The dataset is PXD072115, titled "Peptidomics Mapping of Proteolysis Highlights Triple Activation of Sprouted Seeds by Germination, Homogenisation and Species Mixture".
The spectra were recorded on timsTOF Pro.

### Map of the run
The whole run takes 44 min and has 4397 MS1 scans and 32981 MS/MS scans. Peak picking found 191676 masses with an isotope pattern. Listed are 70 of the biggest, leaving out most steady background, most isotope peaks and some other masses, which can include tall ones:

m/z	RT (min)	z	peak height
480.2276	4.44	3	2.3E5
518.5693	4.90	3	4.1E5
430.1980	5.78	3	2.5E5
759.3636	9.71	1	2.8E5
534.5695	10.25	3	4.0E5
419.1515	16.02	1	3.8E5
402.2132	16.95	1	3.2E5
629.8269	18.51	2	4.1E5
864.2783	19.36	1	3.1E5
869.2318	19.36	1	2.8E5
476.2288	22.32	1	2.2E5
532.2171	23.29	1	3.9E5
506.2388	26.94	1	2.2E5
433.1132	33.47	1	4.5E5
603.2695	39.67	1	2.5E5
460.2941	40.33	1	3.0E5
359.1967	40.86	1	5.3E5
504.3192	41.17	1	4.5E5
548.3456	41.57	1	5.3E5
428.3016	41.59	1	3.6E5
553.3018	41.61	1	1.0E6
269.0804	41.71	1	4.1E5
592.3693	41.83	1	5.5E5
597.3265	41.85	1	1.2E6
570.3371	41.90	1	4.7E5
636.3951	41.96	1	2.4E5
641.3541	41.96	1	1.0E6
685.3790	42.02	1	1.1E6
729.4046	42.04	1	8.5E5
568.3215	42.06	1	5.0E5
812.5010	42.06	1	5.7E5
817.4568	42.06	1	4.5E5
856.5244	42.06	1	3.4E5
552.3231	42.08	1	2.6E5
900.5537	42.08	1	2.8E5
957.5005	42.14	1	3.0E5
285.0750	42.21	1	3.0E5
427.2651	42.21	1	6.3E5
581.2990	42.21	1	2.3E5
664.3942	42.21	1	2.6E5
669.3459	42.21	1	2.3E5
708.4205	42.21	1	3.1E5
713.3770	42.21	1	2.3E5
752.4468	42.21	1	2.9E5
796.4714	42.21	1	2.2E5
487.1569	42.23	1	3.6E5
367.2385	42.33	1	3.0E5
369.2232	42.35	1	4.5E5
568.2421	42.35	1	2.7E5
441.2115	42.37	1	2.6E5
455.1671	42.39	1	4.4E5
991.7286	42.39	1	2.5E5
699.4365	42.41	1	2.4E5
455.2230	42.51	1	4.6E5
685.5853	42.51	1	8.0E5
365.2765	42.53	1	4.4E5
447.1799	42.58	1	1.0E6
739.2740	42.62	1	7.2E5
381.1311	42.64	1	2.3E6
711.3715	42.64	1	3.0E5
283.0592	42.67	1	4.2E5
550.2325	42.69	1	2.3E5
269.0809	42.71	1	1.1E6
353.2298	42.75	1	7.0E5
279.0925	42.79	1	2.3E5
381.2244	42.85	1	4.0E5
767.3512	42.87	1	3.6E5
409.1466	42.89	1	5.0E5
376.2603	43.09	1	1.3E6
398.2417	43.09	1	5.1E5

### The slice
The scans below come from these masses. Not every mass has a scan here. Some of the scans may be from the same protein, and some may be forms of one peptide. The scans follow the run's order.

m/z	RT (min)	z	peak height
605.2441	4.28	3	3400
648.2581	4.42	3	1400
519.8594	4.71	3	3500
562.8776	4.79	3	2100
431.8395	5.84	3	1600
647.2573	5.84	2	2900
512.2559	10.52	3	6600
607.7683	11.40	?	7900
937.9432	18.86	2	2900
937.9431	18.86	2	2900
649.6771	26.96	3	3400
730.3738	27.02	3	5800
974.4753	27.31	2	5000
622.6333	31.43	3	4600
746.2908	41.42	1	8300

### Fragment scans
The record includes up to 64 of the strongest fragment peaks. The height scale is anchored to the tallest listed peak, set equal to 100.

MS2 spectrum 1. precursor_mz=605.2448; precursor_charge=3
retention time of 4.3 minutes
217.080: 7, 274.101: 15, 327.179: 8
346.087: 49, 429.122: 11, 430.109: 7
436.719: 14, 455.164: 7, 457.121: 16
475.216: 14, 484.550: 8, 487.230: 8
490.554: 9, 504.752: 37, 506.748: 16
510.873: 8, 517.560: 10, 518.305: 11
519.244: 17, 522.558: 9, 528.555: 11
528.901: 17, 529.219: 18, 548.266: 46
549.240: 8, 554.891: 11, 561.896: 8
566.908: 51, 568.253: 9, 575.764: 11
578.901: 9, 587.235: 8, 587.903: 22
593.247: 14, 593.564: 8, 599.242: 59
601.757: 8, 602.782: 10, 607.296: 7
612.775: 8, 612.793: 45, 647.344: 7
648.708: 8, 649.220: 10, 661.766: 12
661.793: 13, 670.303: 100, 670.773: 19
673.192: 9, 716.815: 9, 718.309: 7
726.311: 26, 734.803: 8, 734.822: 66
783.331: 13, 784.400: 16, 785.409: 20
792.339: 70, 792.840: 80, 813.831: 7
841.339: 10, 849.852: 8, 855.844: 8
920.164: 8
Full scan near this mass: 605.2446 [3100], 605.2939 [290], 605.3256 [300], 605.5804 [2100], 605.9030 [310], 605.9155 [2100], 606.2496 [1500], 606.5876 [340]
Marked peaks: 518.31 = y4, 647.34 = y5, 784.40 = y6, 504.75 = y8²⁺, 548.27 = y9²⁺, 612.79 = y10²⁺, 670.30 = y11²⁺, 734.82 = y12²⁺, 792.34 = y13²⁺, 849.85 = y14²⁺, 346.09 = b3, 648.71 = b11²⁺, 661.79 = y11-NH3²⁺, 726.31 = y12-NH3²⁺, 783.33 = y13-H2O²⁺, 841.34 = y14-NH3²⁺, 457.12 = b4-H2O, 599.24 = p-H2O³⁺, 217.08 = ES internal, 792.84 = y13²⁺ isotope
Call: DDDEDESHSHESRQK (0.99)

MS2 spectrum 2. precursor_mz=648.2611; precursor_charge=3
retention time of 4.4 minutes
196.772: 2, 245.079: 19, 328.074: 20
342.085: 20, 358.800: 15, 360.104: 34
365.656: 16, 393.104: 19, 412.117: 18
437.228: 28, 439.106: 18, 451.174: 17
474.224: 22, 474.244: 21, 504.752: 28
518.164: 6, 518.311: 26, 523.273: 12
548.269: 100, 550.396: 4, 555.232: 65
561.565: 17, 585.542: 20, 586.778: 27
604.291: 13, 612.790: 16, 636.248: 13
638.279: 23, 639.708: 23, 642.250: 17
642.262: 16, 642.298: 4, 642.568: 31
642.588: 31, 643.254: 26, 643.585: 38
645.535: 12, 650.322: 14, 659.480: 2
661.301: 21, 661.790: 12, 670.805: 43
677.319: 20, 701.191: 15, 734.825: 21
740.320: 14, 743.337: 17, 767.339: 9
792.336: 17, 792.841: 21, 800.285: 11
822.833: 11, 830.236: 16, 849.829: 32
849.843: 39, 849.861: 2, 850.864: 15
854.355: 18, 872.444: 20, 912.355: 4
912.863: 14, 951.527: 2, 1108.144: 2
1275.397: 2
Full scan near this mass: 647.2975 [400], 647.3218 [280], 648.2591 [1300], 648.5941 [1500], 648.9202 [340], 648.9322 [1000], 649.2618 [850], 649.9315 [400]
Relative to scan 1, the neutral mass is about 129.05 Da heavier. Shared peaks include that scan's y8²⁺, y9²⁺, y10²⁺, y12²⁺ and y13²⁺.
Marked peaks: 504.75 = y8²⁺, 548.27 = y9²⁺, 612.79 = y10²⁺, 734.83 = y12²⁺, 792.34 = y13²⁺, 245.08 = b2, 360.10 = b3, 661.30 = y11-H2O²⁺, 661.79 = y11-NH3²⁺, 701.19 = b6-H2O, 830.24 = b7-H2O, 639.71 = b11-H2O²⁺, 642.26 = p-H2O³⁺, 642.59 = p-NH3³⁺, 792.84 = y13²⁺ isotope
Call: EDDDEDESHSHESRQK (0.90)

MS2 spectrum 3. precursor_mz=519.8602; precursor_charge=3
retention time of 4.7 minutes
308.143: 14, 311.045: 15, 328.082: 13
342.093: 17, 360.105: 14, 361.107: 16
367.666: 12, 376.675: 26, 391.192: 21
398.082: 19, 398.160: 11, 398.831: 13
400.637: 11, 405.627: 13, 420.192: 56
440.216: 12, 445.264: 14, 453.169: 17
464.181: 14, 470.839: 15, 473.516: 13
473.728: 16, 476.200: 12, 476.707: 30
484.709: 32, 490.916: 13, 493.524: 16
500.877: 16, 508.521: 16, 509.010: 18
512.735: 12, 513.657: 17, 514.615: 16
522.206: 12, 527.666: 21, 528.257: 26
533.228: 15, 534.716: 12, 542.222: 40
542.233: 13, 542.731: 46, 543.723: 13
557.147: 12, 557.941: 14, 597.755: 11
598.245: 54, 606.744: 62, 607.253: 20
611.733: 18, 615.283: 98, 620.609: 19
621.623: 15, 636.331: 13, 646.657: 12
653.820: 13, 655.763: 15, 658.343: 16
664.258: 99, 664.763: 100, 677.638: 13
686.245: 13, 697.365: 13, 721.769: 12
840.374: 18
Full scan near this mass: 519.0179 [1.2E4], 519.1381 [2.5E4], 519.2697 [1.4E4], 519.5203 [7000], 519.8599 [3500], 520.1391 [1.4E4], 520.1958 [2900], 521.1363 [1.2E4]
Relative to scan 1, the neutral mass is about 256.15 Da lighter. Shifted by that mass, divided by the ion's charge: that scan's y5 to 391.19 (y3 here), y6 to 528.26 (y4 here), y8²⁺ to 376.68 (y6²⁺ here), y9²⁺ to 420.19 (y7²⁺ here), y10²⁺ to 484.71 (y8²⁺ here).
Marked peaks: 391.19 = y3, 528.26 = y4, 615.28 = y5, 308.14 = y5²⁺, 376.68 = y6²⁺, 420.19 = y7²⁺, 484.71 = y8²⁺, 542.22 = y9²⁺, 606.74 = y10²⁺, 664.26 = y11²⁺, 721.77 = y12²⁺, 367.67 = y6-H2O²⁺, 476.20 = y8-NH3²⁺, 533.23 = y9-H2O²⁺, 328.08 = b3-H2O, 342.09 = DDE-H2O internal, 360.11 = DDE internal, 664.76 = y11²⁺ isotope
Call: DDDEDESHSHESR (0.99)

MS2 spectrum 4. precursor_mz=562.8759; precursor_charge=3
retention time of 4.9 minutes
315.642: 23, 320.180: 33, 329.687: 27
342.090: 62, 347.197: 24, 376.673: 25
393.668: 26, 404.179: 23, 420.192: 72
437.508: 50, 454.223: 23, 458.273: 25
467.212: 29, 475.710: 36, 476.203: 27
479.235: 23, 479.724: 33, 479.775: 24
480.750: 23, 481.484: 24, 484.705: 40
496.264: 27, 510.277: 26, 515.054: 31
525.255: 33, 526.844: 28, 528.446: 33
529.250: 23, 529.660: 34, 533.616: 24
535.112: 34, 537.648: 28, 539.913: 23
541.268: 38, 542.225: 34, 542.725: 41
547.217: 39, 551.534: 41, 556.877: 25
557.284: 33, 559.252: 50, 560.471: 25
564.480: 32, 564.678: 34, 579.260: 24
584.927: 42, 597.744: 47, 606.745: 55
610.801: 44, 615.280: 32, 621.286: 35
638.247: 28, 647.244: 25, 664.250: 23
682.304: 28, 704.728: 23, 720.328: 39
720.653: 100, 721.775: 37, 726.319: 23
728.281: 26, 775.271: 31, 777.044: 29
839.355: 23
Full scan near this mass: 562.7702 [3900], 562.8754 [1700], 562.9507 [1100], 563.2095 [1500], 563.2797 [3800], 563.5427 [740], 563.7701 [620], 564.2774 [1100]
Relative to scan 3, the neutral mass is about 129.05 Da heavier. The peaks in common include scan 3's y5, y6²⁺, y7²⁺, y8²⁺, y9²⁺, y10²⁺, y11²⁺ and y12²⁺.
Marked peaks: 615.28 = y5, 376.67 = y6²⁺, 420.19 = y7²⁺, 484.71 = y8²⁺, 542.23 = y9²⁺, 606.75 = y10²⁺, 664.25 = y11²⁺, 721.78 = y12²⁺, 475.71 = y8-H2O²⁺, 476.20 = y8-NH3²⁺, 597.74 = y10-H2O²⁺, 342.09 = b3-H2O, 556.88 = p-H2O³⁺, 542.73 = y9²⁺ isotope
Call: EDDDEDESHSHESR (0.99)

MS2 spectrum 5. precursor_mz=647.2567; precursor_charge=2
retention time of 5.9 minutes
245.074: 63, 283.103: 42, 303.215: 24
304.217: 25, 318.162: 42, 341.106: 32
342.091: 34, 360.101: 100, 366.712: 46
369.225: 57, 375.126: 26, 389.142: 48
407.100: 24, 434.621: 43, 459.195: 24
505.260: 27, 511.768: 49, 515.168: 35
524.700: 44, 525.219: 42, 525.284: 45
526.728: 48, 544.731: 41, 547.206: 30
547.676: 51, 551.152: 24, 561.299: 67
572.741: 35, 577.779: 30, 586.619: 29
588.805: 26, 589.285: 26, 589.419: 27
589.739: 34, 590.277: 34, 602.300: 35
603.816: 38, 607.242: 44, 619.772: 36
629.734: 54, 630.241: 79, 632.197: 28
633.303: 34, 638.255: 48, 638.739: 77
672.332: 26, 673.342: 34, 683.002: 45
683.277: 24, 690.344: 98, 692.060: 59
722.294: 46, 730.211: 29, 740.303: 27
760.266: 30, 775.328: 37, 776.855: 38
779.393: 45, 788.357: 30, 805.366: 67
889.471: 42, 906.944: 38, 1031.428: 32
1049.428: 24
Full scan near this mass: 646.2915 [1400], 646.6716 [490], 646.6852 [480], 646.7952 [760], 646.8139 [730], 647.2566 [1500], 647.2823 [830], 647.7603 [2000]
Marked peaks: 303.22 = y2, 561.30 = y4, 690.34 = y5, 805.37 = y6, 1049.43 = y8, 525.22 = y8²⁺, 589.74 = y9²⁺, 245.07 = b2, 360.10 = b3, 672.33 = y5-H2O, 788.36 = y6-NH3, 459.20 = y7-NH3²⁺, 1031.43 = y8-H2O, 342.09 = b3-H2O, 638.26 = p-H2O²⁺, 638.74 = p-NH3²⁺
Call: DEDEDEEEKR (0.99)

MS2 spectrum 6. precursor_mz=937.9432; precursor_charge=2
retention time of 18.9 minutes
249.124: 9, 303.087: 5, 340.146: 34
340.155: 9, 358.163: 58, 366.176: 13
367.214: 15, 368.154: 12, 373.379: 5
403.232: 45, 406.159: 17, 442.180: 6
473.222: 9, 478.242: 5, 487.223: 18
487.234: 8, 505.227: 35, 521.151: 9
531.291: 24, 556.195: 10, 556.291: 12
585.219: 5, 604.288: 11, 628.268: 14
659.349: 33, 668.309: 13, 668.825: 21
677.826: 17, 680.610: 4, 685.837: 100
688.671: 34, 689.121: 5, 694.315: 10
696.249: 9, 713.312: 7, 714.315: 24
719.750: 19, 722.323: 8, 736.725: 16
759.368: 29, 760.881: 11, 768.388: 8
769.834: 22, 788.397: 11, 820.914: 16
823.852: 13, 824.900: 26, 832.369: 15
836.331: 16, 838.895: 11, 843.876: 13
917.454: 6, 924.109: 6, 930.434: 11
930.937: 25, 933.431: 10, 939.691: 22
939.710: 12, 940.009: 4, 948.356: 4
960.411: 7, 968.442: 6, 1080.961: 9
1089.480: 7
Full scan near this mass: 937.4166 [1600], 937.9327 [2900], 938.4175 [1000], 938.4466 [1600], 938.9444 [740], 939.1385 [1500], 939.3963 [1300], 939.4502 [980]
Marked peaks: 403.23 = y3, 531.29 = y4, 659.35 = y5, 685.84 = y11²⁺, 759.37 = y12²⁺, 358.16 = b3, 505.23 = b4, 832.37 = b7, 340.15 = b3-H2O, 487.22 = b4-H2O, 713.31 = b6-H2O
Call: EVEFPETQQQQQQQK (0.85) or something else (0.15)

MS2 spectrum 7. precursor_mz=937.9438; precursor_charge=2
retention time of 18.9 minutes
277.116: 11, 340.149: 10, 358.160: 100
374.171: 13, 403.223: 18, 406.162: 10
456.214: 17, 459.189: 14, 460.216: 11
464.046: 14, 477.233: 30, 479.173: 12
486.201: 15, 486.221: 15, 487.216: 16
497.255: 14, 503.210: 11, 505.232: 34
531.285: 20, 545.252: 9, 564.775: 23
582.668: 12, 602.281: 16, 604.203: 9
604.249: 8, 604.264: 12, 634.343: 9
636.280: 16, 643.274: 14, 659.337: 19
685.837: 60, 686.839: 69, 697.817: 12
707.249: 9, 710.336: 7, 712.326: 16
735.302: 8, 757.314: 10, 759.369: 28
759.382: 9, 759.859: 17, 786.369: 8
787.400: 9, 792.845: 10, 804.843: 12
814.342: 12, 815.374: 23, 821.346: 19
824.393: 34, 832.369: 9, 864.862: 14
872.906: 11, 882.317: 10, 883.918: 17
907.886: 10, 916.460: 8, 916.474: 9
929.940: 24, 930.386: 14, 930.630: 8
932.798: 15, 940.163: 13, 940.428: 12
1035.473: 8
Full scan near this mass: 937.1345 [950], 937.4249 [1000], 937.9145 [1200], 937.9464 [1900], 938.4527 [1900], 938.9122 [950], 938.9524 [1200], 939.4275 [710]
The same precursor as scan 6 and at about the same time. The peaks in common include scan 6's b3, b4, b7, y3, y4, y5, y11²⁺ and y12²⁺.
Marked peaks: 403.22 = y3, 531.29 = y4, 659.34 = y5, 787.40 = y6, 685.84 = y11²⁺, 759.37 = y12²⁺, 358.16 = b3, 505.23 = b4, 602.28 = b5, 832.37 = b7, 815.37 = y13-NH3²⁺, 340.15 = b3-H2O, 487.22 = b4-H2O, 477.23 = a4, 374.17 = EFP internal, 503.21 = EFPE internal, 712.33 = PETQQQ internal
Call: EVEFPETQQQQQQQK (0.99)

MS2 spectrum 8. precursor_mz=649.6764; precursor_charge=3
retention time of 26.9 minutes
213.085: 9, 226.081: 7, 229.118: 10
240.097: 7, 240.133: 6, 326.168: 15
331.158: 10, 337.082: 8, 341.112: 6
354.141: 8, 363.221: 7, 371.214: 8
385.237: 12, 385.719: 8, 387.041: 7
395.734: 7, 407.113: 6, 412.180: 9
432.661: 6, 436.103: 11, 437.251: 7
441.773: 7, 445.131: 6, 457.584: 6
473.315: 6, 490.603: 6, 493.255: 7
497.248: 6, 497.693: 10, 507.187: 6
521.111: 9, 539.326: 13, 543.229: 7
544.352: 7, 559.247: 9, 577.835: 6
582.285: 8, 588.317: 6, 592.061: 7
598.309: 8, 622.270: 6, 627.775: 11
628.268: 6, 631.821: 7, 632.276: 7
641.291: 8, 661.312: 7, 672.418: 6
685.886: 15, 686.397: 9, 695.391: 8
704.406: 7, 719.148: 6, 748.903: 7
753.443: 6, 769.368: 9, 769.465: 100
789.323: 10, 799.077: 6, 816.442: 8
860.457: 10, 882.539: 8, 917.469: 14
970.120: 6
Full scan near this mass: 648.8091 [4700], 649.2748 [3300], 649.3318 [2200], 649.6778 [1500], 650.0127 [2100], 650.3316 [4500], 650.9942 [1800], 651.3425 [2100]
Marked peaks: 473.32 = y4, 544.35 = y5, 672.42 = y6, 769.47 = y7, 385.24 = y7²⁺, 882.54 = y8, 441.77 = y8²⁺, 685.89 = y12²⁺, 816.44 = y15²⁺, 917.47 = y17²⁺, 229.12 = b2, 789.32 = b8, 559.25 = b6-H2O, 326.17 = PDI internal
Call: IDSSSSPDIYIPQAGRIK (0.99)

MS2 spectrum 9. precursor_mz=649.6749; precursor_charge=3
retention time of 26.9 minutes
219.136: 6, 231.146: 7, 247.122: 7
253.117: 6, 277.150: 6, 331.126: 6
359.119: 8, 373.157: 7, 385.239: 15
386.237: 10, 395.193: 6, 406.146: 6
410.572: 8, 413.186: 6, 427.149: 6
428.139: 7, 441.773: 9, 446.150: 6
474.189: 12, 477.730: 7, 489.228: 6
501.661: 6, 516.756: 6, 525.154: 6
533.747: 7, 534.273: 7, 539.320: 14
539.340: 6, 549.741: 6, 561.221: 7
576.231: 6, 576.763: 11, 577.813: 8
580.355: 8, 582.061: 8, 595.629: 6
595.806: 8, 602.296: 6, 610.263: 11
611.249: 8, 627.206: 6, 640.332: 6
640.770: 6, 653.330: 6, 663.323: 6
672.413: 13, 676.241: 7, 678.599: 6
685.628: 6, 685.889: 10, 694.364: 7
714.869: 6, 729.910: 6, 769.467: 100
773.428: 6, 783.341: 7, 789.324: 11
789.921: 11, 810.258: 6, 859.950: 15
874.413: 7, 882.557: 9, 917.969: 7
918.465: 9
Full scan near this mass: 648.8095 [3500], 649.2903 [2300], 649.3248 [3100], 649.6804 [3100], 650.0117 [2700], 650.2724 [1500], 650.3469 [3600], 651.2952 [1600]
Same precursor as scan 8 and at about the same time. Recurring here: scan 8's b8, y6, y7, y7²⁺, y8, y8²⁺ and y12²⁺.
Marked peaks: 672.41 = y6, 769.47 = y7, 385.24 = y7²⁺, 882.56 = y8, 441.77 = y8²⁺, 685.89 = y12²⁺, 859.95 = y16²⁺, 789.32 = b8
Call: IDSSSSPDIYIPQAGRIK (0.90)

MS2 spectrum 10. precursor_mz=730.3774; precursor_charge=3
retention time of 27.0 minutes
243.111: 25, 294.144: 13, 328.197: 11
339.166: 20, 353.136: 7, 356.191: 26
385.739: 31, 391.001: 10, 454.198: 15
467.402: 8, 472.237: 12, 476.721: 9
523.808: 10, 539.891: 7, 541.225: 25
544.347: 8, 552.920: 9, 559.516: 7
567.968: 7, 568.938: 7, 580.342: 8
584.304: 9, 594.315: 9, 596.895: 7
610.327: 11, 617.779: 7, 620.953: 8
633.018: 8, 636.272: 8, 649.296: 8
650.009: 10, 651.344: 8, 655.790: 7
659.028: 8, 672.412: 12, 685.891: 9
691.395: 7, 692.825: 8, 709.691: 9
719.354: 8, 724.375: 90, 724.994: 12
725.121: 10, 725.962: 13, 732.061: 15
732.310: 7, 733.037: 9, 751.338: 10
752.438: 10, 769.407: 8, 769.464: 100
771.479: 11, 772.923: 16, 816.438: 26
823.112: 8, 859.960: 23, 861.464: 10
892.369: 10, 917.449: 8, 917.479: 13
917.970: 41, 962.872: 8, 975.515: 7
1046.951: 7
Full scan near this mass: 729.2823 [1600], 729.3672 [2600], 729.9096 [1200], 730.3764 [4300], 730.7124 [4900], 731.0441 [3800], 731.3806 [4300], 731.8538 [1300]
Relative to scan 8, this peptide measures about 242.10 Da heavier. Recurring here: that scan's y5, y6, y7, y12²⁺, y15²⁺ and y17²⁺.
Marked peaks: 544.35 = y5, 672.41 = y6, 769.46 = y7, 685.89 = y12²⁺, 772.92 = y14²⁺, 816.44 = y15²⁺, 859.96 = y16²⁺, 917.48 = y17²⁺, 243.11 = b2, 356.19 = b3, 732.31 = b7, 752.44 = y7-NH3, 339.17 = b3-NH3, 454.20 = b4-NH3, 541.23 = b5-NH3, 328.20 = a3, 724.38 = p-H2O³⁺
Call: QNIDSSSSPDIYIPQAGRIK (0.99)

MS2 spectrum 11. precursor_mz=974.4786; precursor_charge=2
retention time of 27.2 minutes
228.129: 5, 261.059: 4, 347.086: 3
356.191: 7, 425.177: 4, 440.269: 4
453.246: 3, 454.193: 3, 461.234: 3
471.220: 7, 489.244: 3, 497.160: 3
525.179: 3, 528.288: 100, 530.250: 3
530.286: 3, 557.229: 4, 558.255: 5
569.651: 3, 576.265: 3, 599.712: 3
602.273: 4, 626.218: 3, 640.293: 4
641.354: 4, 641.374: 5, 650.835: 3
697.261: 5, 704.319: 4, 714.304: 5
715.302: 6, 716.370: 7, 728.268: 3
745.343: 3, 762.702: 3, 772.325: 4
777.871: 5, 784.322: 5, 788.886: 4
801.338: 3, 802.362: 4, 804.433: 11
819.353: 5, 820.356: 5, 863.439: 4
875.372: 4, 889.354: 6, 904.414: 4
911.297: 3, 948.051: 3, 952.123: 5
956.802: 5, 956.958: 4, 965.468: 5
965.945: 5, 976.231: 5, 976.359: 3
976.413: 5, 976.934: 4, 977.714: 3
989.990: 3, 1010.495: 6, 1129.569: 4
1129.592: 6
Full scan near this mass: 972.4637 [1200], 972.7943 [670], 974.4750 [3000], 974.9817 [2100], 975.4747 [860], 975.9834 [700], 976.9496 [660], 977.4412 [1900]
Marked peaks: 528.29 = y5, 641.37 = y6, 804.43 = y7, 1129.59 = y10, 356.19 = b3, 471.22 = b4, 558.26 = b5, 819.35 = b8, 454.19 = b4-NH3, 714.30 = b7-H2O, 715.30 = b7-NH3, 801.34 = b8-H2O, 965.47 = p-H2O²⁺, 965.95 = p-NH3²⁺
Call: QNIDSSSSPDIYIPQAGR (0.90)

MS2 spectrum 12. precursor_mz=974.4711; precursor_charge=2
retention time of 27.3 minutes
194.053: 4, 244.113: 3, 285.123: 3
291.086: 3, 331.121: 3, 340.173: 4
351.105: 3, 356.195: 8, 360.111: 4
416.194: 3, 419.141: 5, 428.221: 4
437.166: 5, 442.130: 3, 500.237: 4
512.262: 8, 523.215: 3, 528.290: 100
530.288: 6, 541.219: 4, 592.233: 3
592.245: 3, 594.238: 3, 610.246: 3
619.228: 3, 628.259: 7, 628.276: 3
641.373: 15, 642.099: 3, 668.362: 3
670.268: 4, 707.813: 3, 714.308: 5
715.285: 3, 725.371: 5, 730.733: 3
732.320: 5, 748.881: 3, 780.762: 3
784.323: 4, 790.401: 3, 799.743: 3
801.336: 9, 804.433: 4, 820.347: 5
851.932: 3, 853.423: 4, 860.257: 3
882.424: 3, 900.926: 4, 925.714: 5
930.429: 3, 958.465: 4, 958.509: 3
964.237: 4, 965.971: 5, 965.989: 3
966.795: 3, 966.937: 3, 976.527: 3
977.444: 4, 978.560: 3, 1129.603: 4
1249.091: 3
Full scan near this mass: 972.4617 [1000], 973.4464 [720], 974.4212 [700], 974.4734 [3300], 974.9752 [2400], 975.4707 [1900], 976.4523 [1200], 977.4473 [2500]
The same precursor as scan 11 and at about the same time. The peaks in common include scan 11's b3, y5, y6, y7 and y10.
Marked peaks: 528.29 = y5, 641.37 = y6, 804.43 = y7, 1129.60 = y10, 853.42 = y16²⁺, 356.20 = b3, 732.32 = b7, 628.26 = b6-NH3, 714.31 = b7-H2O, 715.29 = b7-NH3, 801.34 = b8-H2O, 965.97 = p-NH3²⁺
Call: QNIDSSSSPDIYIPQAGR (0.90)

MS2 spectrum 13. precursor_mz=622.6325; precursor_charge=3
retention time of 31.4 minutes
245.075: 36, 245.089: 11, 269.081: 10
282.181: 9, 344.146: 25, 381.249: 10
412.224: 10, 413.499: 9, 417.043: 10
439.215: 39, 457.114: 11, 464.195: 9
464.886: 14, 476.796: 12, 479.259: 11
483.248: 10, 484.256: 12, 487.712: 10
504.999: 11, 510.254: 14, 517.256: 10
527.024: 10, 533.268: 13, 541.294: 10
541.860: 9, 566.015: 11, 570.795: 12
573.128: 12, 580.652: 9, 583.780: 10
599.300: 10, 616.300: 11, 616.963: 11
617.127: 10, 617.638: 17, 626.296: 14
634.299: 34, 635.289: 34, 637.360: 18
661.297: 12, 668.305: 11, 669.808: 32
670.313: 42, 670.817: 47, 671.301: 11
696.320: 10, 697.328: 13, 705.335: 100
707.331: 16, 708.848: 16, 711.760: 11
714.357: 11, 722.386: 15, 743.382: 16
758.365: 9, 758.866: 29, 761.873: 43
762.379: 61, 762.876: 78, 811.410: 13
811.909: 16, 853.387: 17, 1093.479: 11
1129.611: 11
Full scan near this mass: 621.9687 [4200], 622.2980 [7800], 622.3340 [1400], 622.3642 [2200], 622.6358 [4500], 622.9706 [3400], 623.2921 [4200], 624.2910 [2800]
Marked peaks: 583.78 = y9²⁺, 634.30 = y10²⁺, 669.81 = y11²⁺, 705.34 = y12²⁺, 761.87 = y13²⁺, 811.41 = y14²⁺, 245.08 = b2, 344.15 = b3, 599.30 = b6, 661.30 = y11-NH3²⁺, 696.32 = y12-H2O²⁺, 439.22 = b4-H2O, 510.25 = b5-H2O, 616.96 = p-NH3³⁺, 670.31 = y11²⁺ isotope, 670.82 = y11²⁺ 2nd isotope, 762.38 = y13²⁺ isotope, 762.88 = y13²⁺ 2nd isotope, 811.91 = y14²⁺ isotope
Call: EDVIAATFNMERNEAR (0.90)

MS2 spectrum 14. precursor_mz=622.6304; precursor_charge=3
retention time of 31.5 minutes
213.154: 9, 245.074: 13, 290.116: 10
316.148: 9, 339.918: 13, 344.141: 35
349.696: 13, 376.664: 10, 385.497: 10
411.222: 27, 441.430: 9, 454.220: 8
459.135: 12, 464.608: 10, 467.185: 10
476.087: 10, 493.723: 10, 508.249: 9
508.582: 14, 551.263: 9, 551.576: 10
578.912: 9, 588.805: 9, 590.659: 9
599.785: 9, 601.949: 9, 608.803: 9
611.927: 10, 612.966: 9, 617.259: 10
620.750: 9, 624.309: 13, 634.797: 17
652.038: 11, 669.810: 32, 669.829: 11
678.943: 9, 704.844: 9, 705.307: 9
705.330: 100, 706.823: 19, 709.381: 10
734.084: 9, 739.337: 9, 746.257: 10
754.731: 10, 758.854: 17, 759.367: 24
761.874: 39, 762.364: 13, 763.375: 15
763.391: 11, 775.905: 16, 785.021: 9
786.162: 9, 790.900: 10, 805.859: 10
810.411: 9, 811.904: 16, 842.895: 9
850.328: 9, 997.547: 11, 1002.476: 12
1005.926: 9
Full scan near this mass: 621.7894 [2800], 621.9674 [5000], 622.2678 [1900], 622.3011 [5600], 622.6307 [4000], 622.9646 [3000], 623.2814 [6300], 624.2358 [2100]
The same precursor as scan 13 and at about the same time. Recurring here: scan 13's b2, b3, y11²⁺, y12²⁺ and y13²⁺.
Marked peaks: 669.81 = y11²⁺, 705.33 = y12²⁺, 761.87 = y13²⁺, 508.25 = y13³⁺, 245.07 = b2, 344.14 = b3, 316.15 = a3, 508.58 = y13³⁺ isotope
Call: EDVIAATFNMERNEAR (0.90)

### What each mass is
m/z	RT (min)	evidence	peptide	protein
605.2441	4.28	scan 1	DDDEDESHSHESRQK	Legumin J-like (A0A1S2XVG1)
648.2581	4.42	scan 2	EDDDEDESHSHESRQK	Legumin J-like (A0A1S2XVG1)
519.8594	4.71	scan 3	DDDEDESHSHESR	Legumin J-like (A0A1S2XVG1)
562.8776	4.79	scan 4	EDDDEDESHSHESR	Legumin J-like (A0A1S2XVG1)
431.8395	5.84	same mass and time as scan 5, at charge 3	DEDEDEEEKR	Legumin A-like (A0A1S2XSB9)
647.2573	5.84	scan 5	DEDEDEEEKR	Legumin A-like (A0A1S2XSB9)
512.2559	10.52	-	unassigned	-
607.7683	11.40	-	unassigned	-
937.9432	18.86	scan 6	EVEFPETQQQQQQQK	Legumin J-like (A0A1S2XVG1)
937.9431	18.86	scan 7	EVEFPETQQQQQQQK	Legumin J-like (A0A1S2XVG1)
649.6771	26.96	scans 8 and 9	IDSSSSPDIYIPQAGRIK	Legumin A-like (A0A1S2XSB9)
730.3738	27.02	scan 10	QNIDSSSSPDIYIPQAGRIK	Legumin A-like (A0A1S2XSB9)
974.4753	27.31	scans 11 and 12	QNIDSSSSPDIYIPQAGR	Legumin A-like (A0A1S2XSB9)
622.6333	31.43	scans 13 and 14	EDVIAATFNMERNEAR	Legumin A-like (A0A1S2XSB9)
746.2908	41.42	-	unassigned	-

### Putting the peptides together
- Scans 1, 2, 3, 4, 6 and 7: 5 peptides of Legumin J-like (LOC101501269, A0A1S2XVG1). These scans cover residues 185-199 and 296-311 of its 532 residues.
- Scans 5, 8, 9, 10, 11, 12, 13 and 14: 5 peptides of Legumin A-like (LOC101489278, A0A1S2XSB9). These scans cover residues 308-317, 346-365 and 480-495 of its 518 residues.